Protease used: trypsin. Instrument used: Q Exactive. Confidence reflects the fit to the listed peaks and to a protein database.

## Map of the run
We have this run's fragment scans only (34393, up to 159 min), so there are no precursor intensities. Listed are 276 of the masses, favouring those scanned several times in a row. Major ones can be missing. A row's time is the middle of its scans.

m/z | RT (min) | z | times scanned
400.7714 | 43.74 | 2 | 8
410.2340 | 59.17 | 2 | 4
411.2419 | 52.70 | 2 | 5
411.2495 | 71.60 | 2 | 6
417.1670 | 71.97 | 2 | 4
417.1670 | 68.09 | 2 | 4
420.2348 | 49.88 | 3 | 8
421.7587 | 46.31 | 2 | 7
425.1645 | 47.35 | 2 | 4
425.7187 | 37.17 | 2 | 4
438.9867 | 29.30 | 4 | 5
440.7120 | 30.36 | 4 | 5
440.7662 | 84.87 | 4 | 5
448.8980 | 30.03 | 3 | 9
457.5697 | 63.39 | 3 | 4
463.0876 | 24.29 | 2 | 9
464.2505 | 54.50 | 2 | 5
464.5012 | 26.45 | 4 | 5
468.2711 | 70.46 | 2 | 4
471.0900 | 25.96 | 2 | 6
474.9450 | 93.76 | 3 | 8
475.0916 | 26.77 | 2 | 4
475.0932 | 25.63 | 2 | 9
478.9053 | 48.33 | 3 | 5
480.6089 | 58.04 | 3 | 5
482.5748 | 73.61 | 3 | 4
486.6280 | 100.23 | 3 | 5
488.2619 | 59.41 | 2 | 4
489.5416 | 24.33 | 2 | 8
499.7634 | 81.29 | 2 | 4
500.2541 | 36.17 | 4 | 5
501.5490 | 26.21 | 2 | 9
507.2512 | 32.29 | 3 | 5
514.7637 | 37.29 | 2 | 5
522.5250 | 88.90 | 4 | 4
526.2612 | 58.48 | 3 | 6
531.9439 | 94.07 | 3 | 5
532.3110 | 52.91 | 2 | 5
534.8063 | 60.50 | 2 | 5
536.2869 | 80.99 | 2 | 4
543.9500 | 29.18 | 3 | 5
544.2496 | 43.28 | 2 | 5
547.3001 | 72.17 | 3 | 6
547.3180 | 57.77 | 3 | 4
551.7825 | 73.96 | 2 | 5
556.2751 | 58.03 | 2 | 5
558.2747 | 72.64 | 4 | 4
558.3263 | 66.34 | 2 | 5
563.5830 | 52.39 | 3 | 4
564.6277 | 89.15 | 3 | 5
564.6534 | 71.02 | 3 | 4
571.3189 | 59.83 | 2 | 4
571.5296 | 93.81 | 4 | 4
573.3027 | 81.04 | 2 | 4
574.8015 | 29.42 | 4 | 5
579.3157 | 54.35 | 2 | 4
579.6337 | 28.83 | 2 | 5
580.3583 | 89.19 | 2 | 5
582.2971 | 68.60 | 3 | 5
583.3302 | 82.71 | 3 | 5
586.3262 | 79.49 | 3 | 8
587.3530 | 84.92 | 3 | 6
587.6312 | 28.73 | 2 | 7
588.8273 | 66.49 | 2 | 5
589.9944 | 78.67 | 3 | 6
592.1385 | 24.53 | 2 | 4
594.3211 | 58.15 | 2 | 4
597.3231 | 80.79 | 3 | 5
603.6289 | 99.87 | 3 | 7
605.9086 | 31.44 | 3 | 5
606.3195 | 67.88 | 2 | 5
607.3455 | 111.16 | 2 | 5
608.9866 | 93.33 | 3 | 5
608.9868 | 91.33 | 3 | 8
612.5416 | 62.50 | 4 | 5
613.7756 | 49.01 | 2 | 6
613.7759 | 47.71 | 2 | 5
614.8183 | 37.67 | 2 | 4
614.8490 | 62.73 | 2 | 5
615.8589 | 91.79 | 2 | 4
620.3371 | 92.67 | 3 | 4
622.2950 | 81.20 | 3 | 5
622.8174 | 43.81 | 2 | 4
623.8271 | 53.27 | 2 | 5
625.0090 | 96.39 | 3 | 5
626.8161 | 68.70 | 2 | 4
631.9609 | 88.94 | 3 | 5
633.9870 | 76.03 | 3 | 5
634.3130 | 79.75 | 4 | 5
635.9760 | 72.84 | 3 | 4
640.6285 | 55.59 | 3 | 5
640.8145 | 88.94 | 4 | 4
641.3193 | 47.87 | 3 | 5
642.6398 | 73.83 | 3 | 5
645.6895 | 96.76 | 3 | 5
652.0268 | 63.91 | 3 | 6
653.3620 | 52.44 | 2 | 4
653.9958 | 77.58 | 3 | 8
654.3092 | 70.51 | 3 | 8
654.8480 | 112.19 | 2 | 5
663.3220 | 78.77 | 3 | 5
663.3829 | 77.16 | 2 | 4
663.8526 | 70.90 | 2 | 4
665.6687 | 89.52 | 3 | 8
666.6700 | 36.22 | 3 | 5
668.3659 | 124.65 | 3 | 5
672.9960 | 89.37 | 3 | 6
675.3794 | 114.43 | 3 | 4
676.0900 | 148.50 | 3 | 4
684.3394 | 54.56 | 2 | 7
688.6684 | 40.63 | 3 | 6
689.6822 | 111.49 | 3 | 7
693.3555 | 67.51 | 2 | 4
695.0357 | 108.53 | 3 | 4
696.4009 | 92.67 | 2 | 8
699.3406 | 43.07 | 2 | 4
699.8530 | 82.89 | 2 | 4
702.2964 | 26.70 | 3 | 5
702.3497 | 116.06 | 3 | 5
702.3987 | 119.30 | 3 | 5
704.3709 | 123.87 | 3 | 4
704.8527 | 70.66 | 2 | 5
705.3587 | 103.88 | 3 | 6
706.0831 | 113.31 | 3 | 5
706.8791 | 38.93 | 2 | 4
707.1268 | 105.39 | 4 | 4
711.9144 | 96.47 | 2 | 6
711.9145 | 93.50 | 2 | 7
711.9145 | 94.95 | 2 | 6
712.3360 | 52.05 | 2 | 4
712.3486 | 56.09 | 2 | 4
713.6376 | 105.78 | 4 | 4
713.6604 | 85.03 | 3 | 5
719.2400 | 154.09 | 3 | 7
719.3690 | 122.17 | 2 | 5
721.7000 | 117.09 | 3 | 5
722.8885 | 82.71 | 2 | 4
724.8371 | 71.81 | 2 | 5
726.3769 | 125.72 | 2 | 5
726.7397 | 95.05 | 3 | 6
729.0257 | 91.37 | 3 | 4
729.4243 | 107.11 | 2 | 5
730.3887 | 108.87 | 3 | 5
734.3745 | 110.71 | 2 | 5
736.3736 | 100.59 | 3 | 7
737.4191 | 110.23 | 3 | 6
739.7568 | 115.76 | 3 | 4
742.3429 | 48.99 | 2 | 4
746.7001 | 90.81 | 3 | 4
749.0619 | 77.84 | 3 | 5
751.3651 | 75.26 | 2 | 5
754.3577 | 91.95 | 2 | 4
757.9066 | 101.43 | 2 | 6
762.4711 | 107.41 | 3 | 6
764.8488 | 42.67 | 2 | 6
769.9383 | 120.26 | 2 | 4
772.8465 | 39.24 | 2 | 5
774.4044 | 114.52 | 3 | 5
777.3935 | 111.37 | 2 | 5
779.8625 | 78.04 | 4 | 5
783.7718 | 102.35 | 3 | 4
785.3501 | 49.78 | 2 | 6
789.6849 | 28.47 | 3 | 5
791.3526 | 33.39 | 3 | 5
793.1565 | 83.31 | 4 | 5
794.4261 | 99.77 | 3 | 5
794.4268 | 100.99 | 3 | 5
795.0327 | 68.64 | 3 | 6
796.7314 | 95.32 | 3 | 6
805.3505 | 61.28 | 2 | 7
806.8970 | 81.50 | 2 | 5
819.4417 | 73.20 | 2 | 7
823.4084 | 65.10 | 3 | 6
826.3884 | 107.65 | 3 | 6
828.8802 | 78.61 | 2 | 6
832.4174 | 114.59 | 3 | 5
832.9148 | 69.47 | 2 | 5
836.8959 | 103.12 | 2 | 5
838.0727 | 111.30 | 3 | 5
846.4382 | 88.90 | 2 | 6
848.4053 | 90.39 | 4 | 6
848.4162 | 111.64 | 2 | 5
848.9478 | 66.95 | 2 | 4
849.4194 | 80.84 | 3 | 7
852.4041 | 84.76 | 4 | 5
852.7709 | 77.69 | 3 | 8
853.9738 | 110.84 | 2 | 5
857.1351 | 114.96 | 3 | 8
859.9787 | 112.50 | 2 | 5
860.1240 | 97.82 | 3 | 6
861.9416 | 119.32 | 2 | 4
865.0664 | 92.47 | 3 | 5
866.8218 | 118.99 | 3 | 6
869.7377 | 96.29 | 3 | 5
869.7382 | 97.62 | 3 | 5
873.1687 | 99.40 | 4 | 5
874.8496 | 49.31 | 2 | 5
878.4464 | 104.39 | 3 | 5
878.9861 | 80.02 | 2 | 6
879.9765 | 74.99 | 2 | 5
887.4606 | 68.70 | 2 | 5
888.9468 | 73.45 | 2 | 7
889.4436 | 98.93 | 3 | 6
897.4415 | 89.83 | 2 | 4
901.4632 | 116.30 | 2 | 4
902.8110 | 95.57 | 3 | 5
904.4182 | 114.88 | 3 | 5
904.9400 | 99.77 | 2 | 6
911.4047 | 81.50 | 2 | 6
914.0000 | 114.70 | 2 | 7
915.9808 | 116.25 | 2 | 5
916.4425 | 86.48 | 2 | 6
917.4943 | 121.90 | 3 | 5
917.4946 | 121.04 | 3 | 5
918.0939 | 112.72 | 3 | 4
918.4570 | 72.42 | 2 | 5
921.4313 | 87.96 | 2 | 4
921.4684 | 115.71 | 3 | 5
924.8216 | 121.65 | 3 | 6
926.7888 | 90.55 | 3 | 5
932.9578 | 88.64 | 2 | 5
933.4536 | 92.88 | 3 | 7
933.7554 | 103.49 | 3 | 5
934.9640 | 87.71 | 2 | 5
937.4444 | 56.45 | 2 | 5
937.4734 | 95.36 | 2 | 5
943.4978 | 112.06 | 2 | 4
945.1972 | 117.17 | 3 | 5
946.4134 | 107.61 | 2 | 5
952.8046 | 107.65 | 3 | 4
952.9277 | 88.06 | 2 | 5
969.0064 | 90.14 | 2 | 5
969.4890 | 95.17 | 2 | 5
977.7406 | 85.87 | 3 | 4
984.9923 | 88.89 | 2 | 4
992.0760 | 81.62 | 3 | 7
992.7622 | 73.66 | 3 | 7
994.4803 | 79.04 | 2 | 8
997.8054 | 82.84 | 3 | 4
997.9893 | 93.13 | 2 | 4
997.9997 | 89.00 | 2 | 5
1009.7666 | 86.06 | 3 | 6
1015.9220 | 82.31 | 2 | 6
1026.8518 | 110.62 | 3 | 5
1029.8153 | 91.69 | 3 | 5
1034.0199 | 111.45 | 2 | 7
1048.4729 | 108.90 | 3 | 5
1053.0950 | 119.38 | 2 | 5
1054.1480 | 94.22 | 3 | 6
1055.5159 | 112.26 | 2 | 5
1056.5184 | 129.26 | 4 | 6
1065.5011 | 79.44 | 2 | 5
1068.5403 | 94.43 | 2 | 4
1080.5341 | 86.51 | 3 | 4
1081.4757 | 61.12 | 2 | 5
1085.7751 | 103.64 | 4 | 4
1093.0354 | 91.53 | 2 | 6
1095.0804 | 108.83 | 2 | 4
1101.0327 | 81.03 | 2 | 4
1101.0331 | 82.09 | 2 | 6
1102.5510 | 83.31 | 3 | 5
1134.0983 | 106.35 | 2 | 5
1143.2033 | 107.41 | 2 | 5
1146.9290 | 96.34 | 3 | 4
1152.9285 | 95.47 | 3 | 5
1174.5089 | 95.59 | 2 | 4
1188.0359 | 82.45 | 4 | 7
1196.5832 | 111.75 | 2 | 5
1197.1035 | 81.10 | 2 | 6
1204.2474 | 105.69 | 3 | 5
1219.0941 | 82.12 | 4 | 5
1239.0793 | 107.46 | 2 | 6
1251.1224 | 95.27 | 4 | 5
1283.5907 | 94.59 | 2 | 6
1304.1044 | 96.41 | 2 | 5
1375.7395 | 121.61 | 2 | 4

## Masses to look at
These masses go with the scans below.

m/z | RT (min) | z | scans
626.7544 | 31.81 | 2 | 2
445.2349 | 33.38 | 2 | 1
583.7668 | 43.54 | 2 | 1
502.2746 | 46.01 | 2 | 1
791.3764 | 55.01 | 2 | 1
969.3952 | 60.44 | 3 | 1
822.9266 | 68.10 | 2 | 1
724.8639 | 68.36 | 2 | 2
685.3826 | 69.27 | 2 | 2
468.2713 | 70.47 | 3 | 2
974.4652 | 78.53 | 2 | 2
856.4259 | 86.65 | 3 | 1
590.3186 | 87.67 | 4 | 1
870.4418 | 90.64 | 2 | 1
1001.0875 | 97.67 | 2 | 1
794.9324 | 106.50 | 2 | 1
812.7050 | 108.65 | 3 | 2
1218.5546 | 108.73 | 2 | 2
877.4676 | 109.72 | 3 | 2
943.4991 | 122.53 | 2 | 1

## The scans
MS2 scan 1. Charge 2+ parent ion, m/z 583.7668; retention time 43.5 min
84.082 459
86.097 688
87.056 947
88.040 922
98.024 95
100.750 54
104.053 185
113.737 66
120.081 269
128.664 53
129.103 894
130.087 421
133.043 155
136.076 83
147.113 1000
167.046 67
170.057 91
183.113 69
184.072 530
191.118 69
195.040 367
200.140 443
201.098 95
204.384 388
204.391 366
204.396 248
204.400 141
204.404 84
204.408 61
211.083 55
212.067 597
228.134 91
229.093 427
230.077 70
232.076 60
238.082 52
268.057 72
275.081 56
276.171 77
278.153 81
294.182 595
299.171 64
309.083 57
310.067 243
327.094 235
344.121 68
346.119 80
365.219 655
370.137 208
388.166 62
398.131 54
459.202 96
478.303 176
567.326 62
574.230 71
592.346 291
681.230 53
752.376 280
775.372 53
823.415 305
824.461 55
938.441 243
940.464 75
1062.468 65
Ion assignments: none
Peptide candidates: unassigned

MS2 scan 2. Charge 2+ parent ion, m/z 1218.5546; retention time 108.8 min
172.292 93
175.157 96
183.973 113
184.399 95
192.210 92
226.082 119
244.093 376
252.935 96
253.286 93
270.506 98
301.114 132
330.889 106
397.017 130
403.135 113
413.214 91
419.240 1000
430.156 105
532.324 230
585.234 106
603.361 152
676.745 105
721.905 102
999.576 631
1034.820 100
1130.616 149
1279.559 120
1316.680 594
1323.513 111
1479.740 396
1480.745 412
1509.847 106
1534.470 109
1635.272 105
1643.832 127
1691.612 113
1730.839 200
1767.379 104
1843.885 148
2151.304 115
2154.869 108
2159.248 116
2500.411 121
Ion assignments:
y3 +PFR 419.240
y4 +L 532.324
y5 +A 603.361
y8 +PWL 999.576
y9 +M 1130.616
y11 +GE 1316.680
y12 +Y 1479.740
y15 +NSY 1843.885
b2 +NE 244.093
b3 +G 301.114
b4 +E 430.156
b2-H2O 226.082
y12 isotope 1480.745
Peptide candidates:
  NEGEYNSYYGEMPWLALPFR | very strong, 99%

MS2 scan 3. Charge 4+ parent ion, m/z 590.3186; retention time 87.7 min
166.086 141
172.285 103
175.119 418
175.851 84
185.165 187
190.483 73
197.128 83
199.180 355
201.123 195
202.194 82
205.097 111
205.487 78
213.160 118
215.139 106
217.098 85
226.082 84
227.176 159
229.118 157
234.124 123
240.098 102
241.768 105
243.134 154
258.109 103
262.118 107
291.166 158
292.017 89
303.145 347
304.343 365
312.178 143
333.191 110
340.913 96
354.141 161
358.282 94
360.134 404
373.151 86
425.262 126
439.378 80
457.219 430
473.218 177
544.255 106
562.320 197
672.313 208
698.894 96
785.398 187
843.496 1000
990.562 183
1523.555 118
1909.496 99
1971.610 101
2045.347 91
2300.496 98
Ion assignments:
y1 +R 175.119
y2 +H 312.178
y3 +I 425.262
y4 +H 562.320
y7 +PAI 843.496
y8 +F 990.562
b3 +C[Carbamidomethyl]QA 360.134
b4 +L 473.218
b5 +A 544.255
b6 +Q 672.313
b7 +L 785.398
Peptide candidates:
  C[Carbamidomethyl]QALAQLLVEQNFPAIHIHR | very strong, 99%

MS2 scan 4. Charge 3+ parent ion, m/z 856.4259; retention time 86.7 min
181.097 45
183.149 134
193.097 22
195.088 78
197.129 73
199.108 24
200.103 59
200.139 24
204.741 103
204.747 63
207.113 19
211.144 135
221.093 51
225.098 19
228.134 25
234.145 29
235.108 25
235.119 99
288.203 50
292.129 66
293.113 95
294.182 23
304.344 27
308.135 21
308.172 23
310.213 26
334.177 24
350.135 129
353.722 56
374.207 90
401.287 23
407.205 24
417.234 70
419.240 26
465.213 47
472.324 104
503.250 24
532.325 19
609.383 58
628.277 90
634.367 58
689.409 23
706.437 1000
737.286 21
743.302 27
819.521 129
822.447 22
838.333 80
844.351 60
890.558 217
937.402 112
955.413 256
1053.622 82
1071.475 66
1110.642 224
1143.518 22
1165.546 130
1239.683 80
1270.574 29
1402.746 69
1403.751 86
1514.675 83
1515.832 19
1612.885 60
Ion assignments:
y2 +SK 234.145
y4 +C[Carbamidomethyl]A 465.213
y5 +Y 628.277
y6 +D 743.302
y7 +T 844.351
y9 +NL 1071.475
y12 +GAA 1270.574
b2 +GH 195.088
b3 +I 308.172
b6 +VNI 634.367
b8 +TS 822.447
Peptide candidates:
  GHIVNITSLAGSFGAANLTDYC[Carbamidomethyl]ASK | strong, 90%

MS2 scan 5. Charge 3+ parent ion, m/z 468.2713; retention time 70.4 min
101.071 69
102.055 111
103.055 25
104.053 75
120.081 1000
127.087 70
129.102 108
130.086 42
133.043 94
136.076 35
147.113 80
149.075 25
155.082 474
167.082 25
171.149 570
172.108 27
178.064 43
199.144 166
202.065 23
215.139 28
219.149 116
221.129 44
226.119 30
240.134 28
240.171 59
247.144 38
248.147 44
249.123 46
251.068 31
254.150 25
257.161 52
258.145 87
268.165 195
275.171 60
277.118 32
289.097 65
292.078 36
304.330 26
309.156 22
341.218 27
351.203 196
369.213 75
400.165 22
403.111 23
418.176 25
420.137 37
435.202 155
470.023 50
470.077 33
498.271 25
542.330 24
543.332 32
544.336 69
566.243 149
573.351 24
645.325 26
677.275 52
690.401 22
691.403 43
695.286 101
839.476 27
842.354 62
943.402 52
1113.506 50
Ion assignments: none
Peptide candidates: unknown

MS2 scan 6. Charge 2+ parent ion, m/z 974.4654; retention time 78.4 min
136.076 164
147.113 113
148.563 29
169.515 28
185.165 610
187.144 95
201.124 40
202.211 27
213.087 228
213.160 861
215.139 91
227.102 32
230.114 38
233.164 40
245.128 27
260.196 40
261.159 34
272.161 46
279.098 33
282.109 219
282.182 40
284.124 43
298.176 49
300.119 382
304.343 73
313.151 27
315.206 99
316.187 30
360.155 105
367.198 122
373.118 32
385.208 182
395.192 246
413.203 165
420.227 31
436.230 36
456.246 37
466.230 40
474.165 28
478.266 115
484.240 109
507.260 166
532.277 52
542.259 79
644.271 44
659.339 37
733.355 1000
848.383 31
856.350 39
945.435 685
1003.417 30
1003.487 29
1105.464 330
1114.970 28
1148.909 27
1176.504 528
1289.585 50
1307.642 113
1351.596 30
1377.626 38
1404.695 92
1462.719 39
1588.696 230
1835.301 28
Ion assignments:
y1 +K 147.113
y2 +L 260.196
y3 +C[Carbamidomethyl] 420.227
y4 +S 507.260
y6 +PE 733.355
y7 +D 848.383
y8 +P 945.435
y9 +C[Carbamidomethyl] 1105.464
y10 +A 1176.504
y11 +I 1289.585
y14 +PDS 1588.696
b2 +VL 213.160
b6 659.339
b9 +IAC[Carbamidomethyl] 1003.487
a2 185.165
internal SI 201.124
internal PD 213.087
internal PE 227.102
internal LF-CO 233.164
internal FP 245.128
internal LF 261.159
internal SIA 272.161
internal PDS-H2O 282.109
internal PDS 300.119
internal FPD 360.155
internal C[Carbamidomethyl]PD 373.118
internal PDSI 413.203
internal PESC[Carbamidomethyl] 474.165
internal PDSIA 484.240
internal PDSIAC[Carbamidomethyl] 644.271
Peptide candidates:
  VLFPDSIAC[Carbamidomethyl]PDPESC[Carbamidomethyl]LK | very strong, 99%

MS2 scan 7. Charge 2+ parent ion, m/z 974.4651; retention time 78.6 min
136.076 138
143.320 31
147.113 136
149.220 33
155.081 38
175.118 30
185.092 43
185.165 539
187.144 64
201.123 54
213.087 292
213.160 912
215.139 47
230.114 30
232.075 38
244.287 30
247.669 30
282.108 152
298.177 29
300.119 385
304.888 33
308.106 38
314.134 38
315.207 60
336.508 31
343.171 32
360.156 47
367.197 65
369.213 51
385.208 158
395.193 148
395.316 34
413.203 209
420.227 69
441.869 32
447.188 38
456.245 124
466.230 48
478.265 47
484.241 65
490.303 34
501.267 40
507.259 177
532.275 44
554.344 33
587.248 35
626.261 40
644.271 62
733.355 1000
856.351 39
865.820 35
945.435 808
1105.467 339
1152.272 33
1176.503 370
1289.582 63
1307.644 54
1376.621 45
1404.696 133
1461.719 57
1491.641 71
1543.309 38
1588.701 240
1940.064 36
Same precursor as scan 6 and at about the same time. Recurring here: scan 6's y3, y4, y6, y8, y9, y10, y11 and y14.
Ion assignments:
y1 +K 147.113
y3 +C[Carbamidomethyl]L 420.227
y4 +S 507.259
y6 +PE 733.355
y8 +PD 945.435
y9 +C[Carbamidomethyl] 1105.467
y10 +A 1176.503
y11 +I 1289.582
y12 +S 1376.621
y13 +D 1491.641
y14 +P 1588.701
b2 +VL 213.160
a2 185.165
internal PD-CO 185.092
internal SI 201.123
internal PD 213.087
internal AC[Carbamidomethyl] 232.075
internal PDS-H2O 282.108
internal PDS 300.119
internal PES 314.134
internal FPD 360.156
internal PDSI 413.203
internal FPDS 447.188
internal PDSIA 484.241
internal PESC[Carbamidomethyl]L 587.248
internal PDSIAC[Carbamidomethyl] 644.271
Peptide candidates:
  VLFPDSIAC[Carbamidomethyl]PDPESC[Carbamidomethyl]LK | very strong, 99%

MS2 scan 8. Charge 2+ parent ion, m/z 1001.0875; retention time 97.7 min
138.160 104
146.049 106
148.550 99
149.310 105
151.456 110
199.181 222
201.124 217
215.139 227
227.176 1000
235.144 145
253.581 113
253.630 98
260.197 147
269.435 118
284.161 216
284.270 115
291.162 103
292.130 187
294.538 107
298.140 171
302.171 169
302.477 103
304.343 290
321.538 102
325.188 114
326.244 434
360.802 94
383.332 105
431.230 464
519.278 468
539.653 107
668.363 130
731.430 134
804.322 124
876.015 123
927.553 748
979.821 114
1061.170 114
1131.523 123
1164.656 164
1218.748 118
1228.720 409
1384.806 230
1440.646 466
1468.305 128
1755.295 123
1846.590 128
Ion assignments:
y2 +LK 260.197
y5 +GSD 519.278
y7 +IV 731.430
y9 +PV 927.553
y12 +TSI 1228.720
y14 +GV 1384.806
b2 +LL 227.176
b3 +V 326.244
a2 199.181
internal TSI-H2O 284.161
internal TSI 302.171
Peptide candidates:
  LLVYQGVTSIPVIVGSDLK | strong, 90%

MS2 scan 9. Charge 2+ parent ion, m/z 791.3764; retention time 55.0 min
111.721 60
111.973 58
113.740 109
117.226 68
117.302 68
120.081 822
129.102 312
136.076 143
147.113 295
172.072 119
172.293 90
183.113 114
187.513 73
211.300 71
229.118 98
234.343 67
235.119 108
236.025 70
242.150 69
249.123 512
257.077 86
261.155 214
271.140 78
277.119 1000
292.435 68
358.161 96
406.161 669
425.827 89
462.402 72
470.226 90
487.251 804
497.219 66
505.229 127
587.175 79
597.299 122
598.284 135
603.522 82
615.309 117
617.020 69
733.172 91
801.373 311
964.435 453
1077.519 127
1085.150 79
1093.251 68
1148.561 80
Ion assignments:
y1 +K 147.113
y2 +N 261.155
y4 +PE 487.251
y5 +Q 615.309
y7 +AD 801.373
y8 +Y 964.435
y9 +I 1077.519
b2 +FE 277.119
b3 +E 406.161
b4 +V 505.229
y1-H2O 129.102
y4-NH3 470.226
y5-H2O 597.299
y5-NH3 598.284
a2 249.123
internal EV 229.118
internal EEV 358.161
imm F 120.081
imm Y 136.076
Peptide candidates:
  FEEVIYADQPENK | very strong, 99%

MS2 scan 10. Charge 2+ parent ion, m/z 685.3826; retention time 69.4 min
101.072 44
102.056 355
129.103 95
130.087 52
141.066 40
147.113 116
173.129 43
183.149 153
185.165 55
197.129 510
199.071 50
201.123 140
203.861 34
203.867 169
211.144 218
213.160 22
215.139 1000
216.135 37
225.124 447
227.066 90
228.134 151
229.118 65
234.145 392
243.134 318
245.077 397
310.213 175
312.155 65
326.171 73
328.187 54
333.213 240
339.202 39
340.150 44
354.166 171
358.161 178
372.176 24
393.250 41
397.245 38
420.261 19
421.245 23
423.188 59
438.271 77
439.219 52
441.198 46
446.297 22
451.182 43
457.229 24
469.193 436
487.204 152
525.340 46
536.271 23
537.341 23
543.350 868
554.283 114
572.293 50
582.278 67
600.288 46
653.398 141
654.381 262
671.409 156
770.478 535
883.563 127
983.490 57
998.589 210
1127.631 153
Ion assignments:
y1 +K 147.113
y2 +S 234.145
y3 +V 333.213
y4 +I 446.297
y5 +P 543.350
y6 +Q 671.409
y7 +V 770.478
y8 +I 883.563
y9 +D 998.589
y10 +E 1127.631
b2 +EL 243.134
b3 +E 372.176
b4 +D 487.204
b5 +I 600.288
y1-H2O 129.103
y1-NH3 130.087
y2-H2O 216.135
y5-H2O 525.340
y6-H2O 653.398
y6-NH3 654.381
b2-H2O 225.124
b3-H2O 354.166
b4-H2O 469.193
b5-H2O 582.278
a1 102.056
a2 215.139
a5 572.293
internal PI-CO 183.149
internal IV-CO 185.165
internal DI-CO 201.123
internal PI 211.144
internal IV 213.160
internal ED-H2O 227.066
internal VQ 228.134
internal DI 229.118
internal ED 245.077
internal PIV 310.213
internal DIV 328.187
internal QPI 339.202
internal LED-H2O 340.150
internal LED 358.161
internal PIVS 397.245
internal IVQP 438.271
internal EDIV 457.229
imm Q 101.072
Peptide candidates:
  ELEDIVQPIVSK | very strong, 99%

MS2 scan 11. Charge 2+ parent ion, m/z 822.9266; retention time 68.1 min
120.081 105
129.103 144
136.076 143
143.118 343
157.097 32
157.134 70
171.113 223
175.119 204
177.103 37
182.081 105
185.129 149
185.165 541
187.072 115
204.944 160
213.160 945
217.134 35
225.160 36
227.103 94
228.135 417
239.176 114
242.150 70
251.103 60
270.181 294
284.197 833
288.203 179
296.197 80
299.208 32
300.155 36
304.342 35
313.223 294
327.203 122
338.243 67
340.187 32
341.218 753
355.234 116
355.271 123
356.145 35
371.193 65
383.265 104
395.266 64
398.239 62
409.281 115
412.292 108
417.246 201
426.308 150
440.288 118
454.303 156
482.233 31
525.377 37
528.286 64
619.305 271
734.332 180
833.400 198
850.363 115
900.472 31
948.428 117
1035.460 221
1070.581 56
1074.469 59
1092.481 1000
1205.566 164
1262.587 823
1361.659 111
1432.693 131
Ion assignments:
y1 +R 175.119
y2 +L 288.203
y3 +E 417.246
y5 +SD 619.305
y6 +D 734.332
y7 +V 833.400
y8 +D 948.428
y9 +S 1035.460
y10 +G 1092.481
y11 +I 1205.566
y12 +G 1262.587
y13 +V 1361.659
y14 +A 1432.693
b2 +VL 213.160
b3 +A 284.197
b4 +V 383.265
b5 +G 440.288
y10-H2O 1074.469
a2 185.165
a4 355.271
a5 412.292
internal VG-CO 129.103
internal AV-CO 143.118
internal VG 157.097
internal LA-CO 157.134
internal AV 171.113
internal LA 185.129
internal AVG 228.135
internal VGI 270.181
internal VGIG 327.203
internal LAVG 341.218
Peptide candidates:
  VLAVGIGSDVDSDELR | very strong, 99%

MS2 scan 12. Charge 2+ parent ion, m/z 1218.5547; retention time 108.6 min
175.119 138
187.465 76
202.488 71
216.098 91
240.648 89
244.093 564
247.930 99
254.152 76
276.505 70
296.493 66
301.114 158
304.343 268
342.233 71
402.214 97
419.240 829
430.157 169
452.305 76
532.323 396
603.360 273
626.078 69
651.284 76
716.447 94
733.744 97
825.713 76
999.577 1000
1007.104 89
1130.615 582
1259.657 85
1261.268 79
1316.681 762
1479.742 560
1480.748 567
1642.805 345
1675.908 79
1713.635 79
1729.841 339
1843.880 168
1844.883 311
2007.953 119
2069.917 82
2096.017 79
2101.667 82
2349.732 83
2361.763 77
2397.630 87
The same precursor as scan 2 and at about the same time. Recurring here: that scan's y3, y4, y5, y8, y9, y11, y12 and y15.
Ion assignments:
y1 +R 175.119
y3 +PF 419.240
y4 +L 532.323
y5 +A 603.360
y6 +L 716.447
y8 +PW 999.577
y9 +M 1130.615
y10 +E 1259.657
y11 +G 1316.681
y12 +Y 1479.742
y13 +Y 1642.805
y14 +S 1729.841
y15 +N 1843.880
b2 +NE 244.093
b3 +G 301.114
b4 +E 430.157
y3-NH3 402.214
a2 216.098
y12 isotope 1480.748
y15 isotope 1844.883
Peptide candidates:
  NEGEYNSYYGEMPWLALPFR | very strong, 99%

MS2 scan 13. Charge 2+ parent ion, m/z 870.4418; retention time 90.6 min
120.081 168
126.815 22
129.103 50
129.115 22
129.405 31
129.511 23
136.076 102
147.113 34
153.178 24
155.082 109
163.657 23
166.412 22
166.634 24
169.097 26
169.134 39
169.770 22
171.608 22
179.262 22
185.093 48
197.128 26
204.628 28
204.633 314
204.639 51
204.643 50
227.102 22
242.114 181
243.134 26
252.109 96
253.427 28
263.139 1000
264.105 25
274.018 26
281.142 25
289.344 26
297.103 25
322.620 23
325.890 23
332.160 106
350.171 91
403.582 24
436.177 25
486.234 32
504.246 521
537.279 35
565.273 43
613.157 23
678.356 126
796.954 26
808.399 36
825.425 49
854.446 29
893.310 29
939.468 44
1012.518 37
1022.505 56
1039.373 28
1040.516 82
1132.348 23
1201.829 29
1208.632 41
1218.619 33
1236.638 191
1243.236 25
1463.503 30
Ion assignments:
y2 +PF 263.139
y3 +S 350.171
y5 +PG 504.246
b2 +HN 252.109
b5 +VDV 565.273
b6 +L 678.356
b7 +F 825.425
b9 +GG 939.468
b10 +T 1040.516
b12 +PV 1236.638
y3-H2O 332.160
y5-H2O 486.234
b7-NH3 808.399
b10-H2O 1022.505
b12-H2O 1218.619
a5 537.279
a10 1012.518
internal PG 155.082
internal PV-CO 169.134
internal SP 185.093
internal PV 197.128
internal PGS 242.114
imm F 120.081
Peptide candidates:
  HNVDVLFGGTPVPGSPF | very strong, 99%

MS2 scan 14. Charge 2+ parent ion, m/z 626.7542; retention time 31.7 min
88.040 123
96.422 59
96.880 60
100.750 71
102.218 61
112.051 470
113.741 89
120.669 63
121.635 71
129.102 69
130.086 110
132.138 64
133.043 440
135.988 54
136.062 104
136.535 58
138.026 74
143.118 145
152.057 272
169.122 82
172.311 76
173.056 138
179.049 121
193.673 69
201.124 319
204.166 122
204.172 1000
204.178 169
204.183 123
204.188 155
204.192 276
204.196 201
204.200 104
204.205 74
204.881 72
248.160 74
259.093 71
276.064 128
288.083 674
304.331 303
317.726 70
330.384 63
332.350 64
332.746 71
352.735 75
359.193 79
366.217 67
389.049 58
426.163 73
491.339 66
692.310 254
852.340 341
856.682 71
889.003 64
Ion assignments:
y2 +TK 248.160
y6 692.310
y7 +C[Carbamidomethyl] 852.340
b2 +DG 173.056
b3 +D 288.083
y1-H2O 129.102
y1-NH3 130.086
y3-H2O 359.193
a1 88.040
imm C(cam) 133.043
Peptide candidates:
  DGDLC[Carbamidomethyl]DAEETK | very strong, 99%

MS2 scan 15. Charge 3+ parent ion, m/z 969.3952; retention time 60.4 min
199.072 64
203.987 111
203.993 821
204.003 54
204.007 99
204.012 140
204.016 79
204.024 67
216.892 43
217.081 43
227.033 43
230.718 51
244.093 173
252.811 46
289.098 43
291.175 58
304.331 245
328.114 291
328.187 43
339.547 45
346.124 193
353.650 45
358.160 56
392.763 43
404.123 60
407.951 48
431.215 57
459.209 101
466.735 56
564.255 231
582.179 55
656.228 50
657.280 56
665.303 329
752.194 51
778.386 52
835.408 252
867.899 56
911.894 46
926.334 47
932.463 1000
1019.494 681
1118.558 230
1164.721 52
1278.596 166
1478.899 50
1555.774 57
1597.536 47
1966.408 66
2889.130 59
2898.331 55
Ion assignments:
y4 564.255
y5 +T 665.303
y6 +L 778.386
y7 +G 835.408
y8 +P 932.463
y8^2+ 466.735
y9 +S 1019.494
y10 +V 1118.558
y11 +C[Carbamidomethyl] 1278.596
b2 +ES 217.081
b3 +E 346.124
b4 +I 459.209
b7 +C[Carbamidomethyl]C[Carbamidomethyl]F 926.334
b2-H2O 199.072
b3-H2O 328.114
a4 431.215
internal NE 244.093
internal C[Carbamidomethyl]Q 289.098
internal NEC[Carbamidomethyl] 404.123
internal C[Carbamidomethyl]C[Carbamidomethyl]FN 582.179
Peptide candidates:
  ESEIC[Carbamidomethyl]C[Carbamidomethyl]FNGC[Carbamidomethyl]QNEC[Carbamidomethyl]VSPGLTTC[Carbamidomethyl]QR | very strong, 99%

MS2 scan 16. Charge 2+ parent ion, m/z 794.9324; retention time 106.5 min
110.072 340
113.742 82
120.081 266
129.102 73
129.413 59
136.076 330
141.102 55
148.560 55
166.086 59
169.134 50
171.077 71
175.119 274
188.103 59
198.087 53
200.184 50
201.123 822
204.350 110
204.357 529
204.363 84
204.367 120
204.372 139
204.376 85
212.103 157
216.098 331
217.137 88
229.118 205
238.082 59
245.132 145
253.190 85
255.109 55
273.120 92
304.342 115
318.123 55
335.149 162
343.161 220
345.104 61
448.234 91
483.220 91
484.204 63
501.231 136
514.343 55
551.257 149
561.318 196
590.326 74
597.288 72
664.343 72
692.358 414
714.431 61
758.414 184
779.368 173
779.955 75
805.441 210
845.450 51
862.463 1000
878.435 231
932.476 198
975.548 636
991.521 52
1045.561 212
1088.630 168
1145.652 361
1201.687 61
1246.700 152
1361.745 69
Ion assignments:
y1 +R 175.119
y2 +C[Carbamidomethyl] 335.149
y3 +I 448.234
y4 +L 561.318
y5 +M 692.358
y6 +I 805.441
y7 +G 862.463
y8 +L 975.548
y9 +L 1088.630
y10 +G 1145.652
y11 +T 1246.700
b2 +DI 229.118
b3 +N 343.161
b5 +TG 501.231
y2-NH3 318.123
b5-H2O 483.220
b5-NH3 484.204
b6-NH3 597.288
a2 201.123
internal NT-CO 188.103
internal NT-H2O 198.087
internal NT 216.098
internal IM-CO 217.137
internal IM 245.132
internal NTG-H2O 255.109
internal NTG 273.120
Peptide candidates:
  DINTGLLGIMLIC[Carbamidomethyl]R | very strong, 99%

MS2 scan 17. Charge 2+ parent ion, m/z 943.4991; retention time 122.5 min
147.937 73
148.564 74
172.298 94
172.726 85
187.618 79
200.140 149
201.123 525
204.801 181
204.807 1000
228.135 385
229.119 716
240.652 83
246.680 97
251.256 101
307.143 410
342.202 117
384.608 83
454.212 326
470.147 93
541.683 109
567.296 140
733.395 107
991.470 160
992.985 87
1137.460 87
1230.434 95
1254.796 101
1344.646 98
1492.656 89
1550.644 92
Ion assignments:
y2 +C[Carbamidomethyl]K 307.143
y3 +F 454.212
y4 +I 567.296
y7 +NYF 991.470
b2 +DL 229.119
b3 +L 342.202
a2 201.123
internal LN-CO 200.140
internal LN 228.135
Peptide candidates:
  DLLNLNLVNYFIFC[Carbamidomethyl]K | strong, 90%

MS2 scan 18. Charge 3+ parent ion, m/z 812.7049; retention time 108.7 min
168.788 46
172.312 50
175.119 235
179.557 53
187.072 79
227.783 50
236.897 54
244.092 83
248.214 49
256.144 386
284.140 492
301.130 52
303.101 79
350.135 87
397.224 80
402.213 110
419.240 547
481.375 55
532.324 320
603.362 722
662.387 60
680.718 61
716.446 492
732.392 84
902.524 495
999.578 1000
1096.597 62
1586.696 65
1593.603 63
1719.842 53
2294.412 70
The same neutral mass as scan 2, in a different charge state and at about the same time. Shared peaks include that scan's b2, y3, y4, y5 and y8.
Ion assignments:
y1 +R 175.119
y3 +PF 419.240
y4 +L 532.324
y5 +A 603.362
y6 +L 716.446
y7 +W 902.524
y8 +P 999.578
b2 +NE 244.092
y3-NH3 402.213
internal EG 187.072
internal PW-CO 256.144
internal PW 284.140
internal GEY 350.135
internal PWL 397.224
Peptide candidates:
  NEGEYNSYYGEMPWLALPFR | strong, 90%

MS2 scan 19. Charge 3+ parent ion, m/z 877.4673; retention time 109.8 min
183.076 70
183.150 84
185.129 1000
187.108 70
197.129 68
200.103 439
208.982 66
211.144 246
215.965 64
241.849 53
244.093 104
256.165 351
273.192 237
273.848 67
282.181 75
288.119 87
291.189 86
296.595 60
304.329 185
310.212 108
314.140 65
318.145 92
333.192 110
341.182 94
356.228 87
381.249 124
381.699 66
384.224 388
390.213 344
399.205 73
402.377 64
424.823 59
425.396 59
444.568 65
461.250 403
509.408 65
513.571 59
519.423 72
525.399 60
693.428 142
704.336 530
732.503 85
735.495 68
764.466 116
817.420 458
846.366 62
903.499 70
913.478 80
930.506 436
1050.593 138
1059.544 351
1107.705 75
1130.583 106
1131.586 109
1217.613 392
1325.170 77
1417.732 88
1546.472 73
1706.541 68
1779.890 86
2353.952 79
Ion assignments:
y2 +WK 333.192
y3 +G 390.213
y4 +A 461.250
y6 +NE 704.336
y7 +L 817.420
y8 +I 930.506
y9 +E 1059.544
y10 +A 1130.583
y11 +S 1217.613
y13 +TV 1417.732
y16 +QAY 1779.890
b2 +AL 185.129
b3 +A 256.165
b4 +Q 384.224
b7 +PIV 693.428
b8 +A 764.466
b11 +SQA 1050.593
y8-NH3 913.478
a4 356.228
internal PI-CO 183.150
internal VS 187.108
internal AQ 200.103
internal PI 211.144
internal NE 244.093
internal SAE 288.119
internal PIV 310.212
internal PIVA 381.249
y10 isotope 1131.586
Peptide candidates:
  ALAQPIVASQAYTVSAEILNEAGWK | very strong, 99%

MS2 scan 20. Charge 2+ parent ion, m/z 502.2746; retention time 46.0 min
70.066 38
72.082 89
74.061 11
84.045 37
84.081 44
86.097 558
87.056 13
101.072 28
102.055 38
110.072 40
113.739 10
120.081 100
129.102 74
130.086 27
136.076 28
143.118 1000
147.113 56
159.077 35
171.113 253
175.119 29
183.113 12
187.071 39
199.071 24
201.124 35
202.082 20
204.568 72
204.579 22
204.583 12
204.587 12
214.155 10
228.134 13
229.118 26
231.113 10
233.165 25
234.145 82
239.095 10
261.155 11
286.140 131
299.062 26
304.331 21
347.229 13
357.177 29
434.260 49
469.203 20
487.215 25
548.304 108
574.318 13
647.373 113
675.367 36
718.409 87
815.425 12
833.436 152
Ion assignments:
y1 +K 147.113
y2 +S 234.145
y3 +L 347.229
y4 +S 434.260
y5 +N 548.304
y6 +V 647.373
y7 +A 718.409
y8 +D 833.436
b2 +GL 171.113
b3 +D 286.140
b4 +A 357.177
y1-H2O 129.102
y1-NH3 130.086
y8-H2O 815.425
a2 143.118
internal DA-CO 159.077
internal SL-H2O 183.113
internal DA 187.071
internal SL 201.124
internal NS 202.082
internal LD 229.118
imm V 72.082
imm K-NH3 84.081
imm L/I 86.097
imm N 87.056
Peptide candidates:
  GLDAVNSLSK | very strong, 99%

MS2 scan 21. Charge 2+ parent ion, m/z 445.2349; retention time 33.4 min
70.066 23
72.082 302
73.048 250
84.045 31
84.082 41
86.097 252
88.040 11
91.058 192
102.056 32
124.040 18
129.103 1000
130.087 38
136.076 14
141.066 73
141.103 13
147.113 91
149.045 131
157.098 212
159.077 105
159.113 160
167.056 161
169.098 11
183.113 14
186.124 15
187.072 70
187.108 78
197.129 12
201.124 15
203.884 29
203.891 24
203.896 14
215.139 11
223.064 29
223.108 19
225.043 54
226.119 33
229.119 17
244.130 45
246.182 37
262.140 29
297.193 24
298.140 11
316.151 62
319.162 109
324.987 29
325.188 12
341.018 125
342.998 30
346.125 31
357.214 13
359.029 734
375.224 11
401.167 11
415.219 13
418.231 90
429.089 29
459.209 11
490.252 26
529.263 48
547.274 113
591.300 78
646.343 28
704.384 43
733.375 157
Ion assignments:
y1 +K 147.113
y2 +D 262.140
y3 +G 319.162
y4 +V 418.231
y5 +E 547.274
y6 +V 646.343
y7 +S 733.375
b2 +GV 157.098
b3 +S 244.130
y1-NH3 130.087
y5-H2O 529.263
b3-H2O 226.119
b4-H2O 325.188
a2 129.103
internal VS-CO 159.113
internal VS-H2O 169.098
internal VS 187.108
internal VE-CO 201.124
internal VE 229.119
internal SVE-H2O 298.140
internal SVE 316.151
internal EVGD 401.167
internal VSVE 415.219
imm V 72.082
imm E-H2O 84.045
imm K-NH3 84.082
imm D 88.040
imm E 102.056
Peptide candidates:
  GVSVEVGDK | very strong, 99%

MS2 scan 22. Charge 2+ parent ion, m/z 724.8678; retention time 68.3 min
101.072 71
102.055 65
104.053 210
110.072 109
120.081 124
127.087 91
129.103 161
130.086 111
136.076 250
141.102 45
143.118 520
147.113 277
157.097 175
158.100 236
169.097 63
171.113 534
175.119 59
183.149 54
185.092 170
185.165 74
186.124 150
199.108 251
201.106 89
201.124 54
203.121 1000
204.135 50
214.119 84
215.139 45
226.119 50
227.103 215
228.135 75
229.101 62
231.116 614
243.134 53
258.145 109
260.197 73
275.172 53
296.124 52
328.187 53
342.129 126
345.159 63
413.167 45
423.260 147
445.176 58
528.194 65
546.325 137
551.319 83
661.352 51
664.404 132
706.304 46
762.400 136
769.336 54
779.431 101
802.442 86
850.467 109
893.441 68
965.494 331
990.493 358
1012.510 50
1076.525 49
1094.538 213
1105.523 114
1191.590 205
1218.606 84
Ion assignments:
y1 +K 147.113
y2 +L 260.197
y3 +Y 423.260
y4 +Q 551.319
y5 +L 664.404
y6 +D 779.431
y7 +A 850.467
y8 +D 965.494
y9 +E 1094.538
y10 +P 1191.590
b2 +GL 171.113
b3 +S 258.145
y1-H2O 129.103
y1-NH3 130.086
y6-NH3 762.400
y9-H2O 1076.525
a2 143.118
internal PED 342.129
internal PEDA 413.167
internal PEDAD 528.194
imm Q 101.072
imm E 102.055
imm Y 136.076
Peptide candidates:
  GLSPEDADLQYLK | very strong, 99%

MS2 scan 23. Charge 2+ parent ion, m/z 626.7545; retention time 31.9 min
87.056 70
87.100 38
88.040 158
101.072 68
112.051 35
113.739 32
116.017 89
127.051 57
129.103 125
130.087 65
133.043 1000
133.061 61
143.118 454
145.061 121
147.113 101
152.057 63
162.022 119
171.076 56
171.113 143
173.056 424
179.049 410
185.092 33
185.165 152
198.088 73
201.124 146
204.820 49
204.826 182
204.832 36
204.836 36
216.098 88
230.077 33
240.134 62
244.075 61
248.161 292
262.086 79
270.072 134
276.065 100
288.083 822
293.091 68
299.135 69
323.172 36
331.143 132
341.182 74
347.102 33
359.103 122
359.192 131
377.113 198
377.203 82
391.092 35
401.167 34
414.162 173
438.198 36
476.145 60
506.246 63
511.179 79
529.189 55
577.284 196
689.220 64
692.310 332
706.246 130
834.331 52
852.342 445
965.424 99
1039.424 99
The same precursor as scan 14 and at about the same time. Shared peaks include that scan's b2, b3, y2, y6 and y7.
Ion assignments:
y1 +K 147.113
y2 +T 248.161
y3 +E 377.203
y4 +E 506.246
y5 +A 577.284
y6 +D 692.310
y7 +C[Carbamidomethyl] 852.342
y8 +L 965.424
b2 +DG 173.056
b3 +D 288.083
b4 +L 401.167
y1-H2O 129.103
y1-NH3 130.087
y3-H2O 359.192
y7-H2O 834.331
b3-H2O 270.072
a1 88.040
a2 145.061
internal C[Carbamidomethyl]DA 347.102
internal C[Carbamidomethyl]DAE 476.145
imm C(cam) 133.043
Peptide candidates:
  DGDLC[Carbamidomethyl]DAEETK | very strong, 99%

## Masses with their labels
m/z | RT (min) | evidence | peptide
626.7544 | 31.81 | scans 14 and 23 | DGDLC[Carbamidomethyl]DAEETK
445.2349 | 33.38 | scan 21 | GVSVEVGDK
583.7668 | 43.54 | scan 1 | unknown
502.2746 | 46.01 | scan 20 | GLDAVNSLSK
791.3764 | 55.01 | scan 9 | FEEVIYADQPENK
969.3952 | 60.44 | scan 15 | ESEIC[Carbamidomethyl]C[Carbamidomethyl]FNGC[Carbamidomethyl]QNEC[Carbamidomethyl]VSPGLTTC[Carbamidomethyl]QR
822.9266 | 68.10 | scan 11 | VLAVGIGSDVDSDELR
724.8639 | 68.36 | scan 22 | GLSPEDADLQYLK
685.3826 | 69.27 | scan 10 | ELEDIVQPIVSK
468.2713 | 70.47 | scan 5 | unknown
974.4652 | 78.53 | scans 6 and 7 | VLFPDSIAC[Carbamidomethyl]PDPESC[Carbamidomethyl]LK
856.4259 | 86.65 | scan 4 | GHIVNITSLAGSFGAANLTDYC[Carbamidomethyl]ASK
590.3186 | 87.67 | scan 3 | C[Carbamidomethyl]QALAQLLVEQNFPAIHIHR
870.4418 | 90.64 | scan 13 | HNVDVLFGGTPVPGSPF
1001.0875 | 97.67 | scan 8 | LLVYQGVTSIPVIVGSDLK
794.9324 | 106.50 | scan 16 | DINTGLLGIMLIC[Carbamidomethyl]R
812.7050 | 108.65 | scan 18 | NEGEYNSYYGEMPWLALPFR
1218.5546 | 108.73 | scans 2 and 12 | NEGEYNSYYGEMPWLALPFR
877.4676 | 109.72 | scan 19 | ALAQPIVASQAYTVSAEILNEAGWK
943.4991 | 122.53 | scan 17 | DLLNLNLVNYFIFC[Carbamidomethyl]K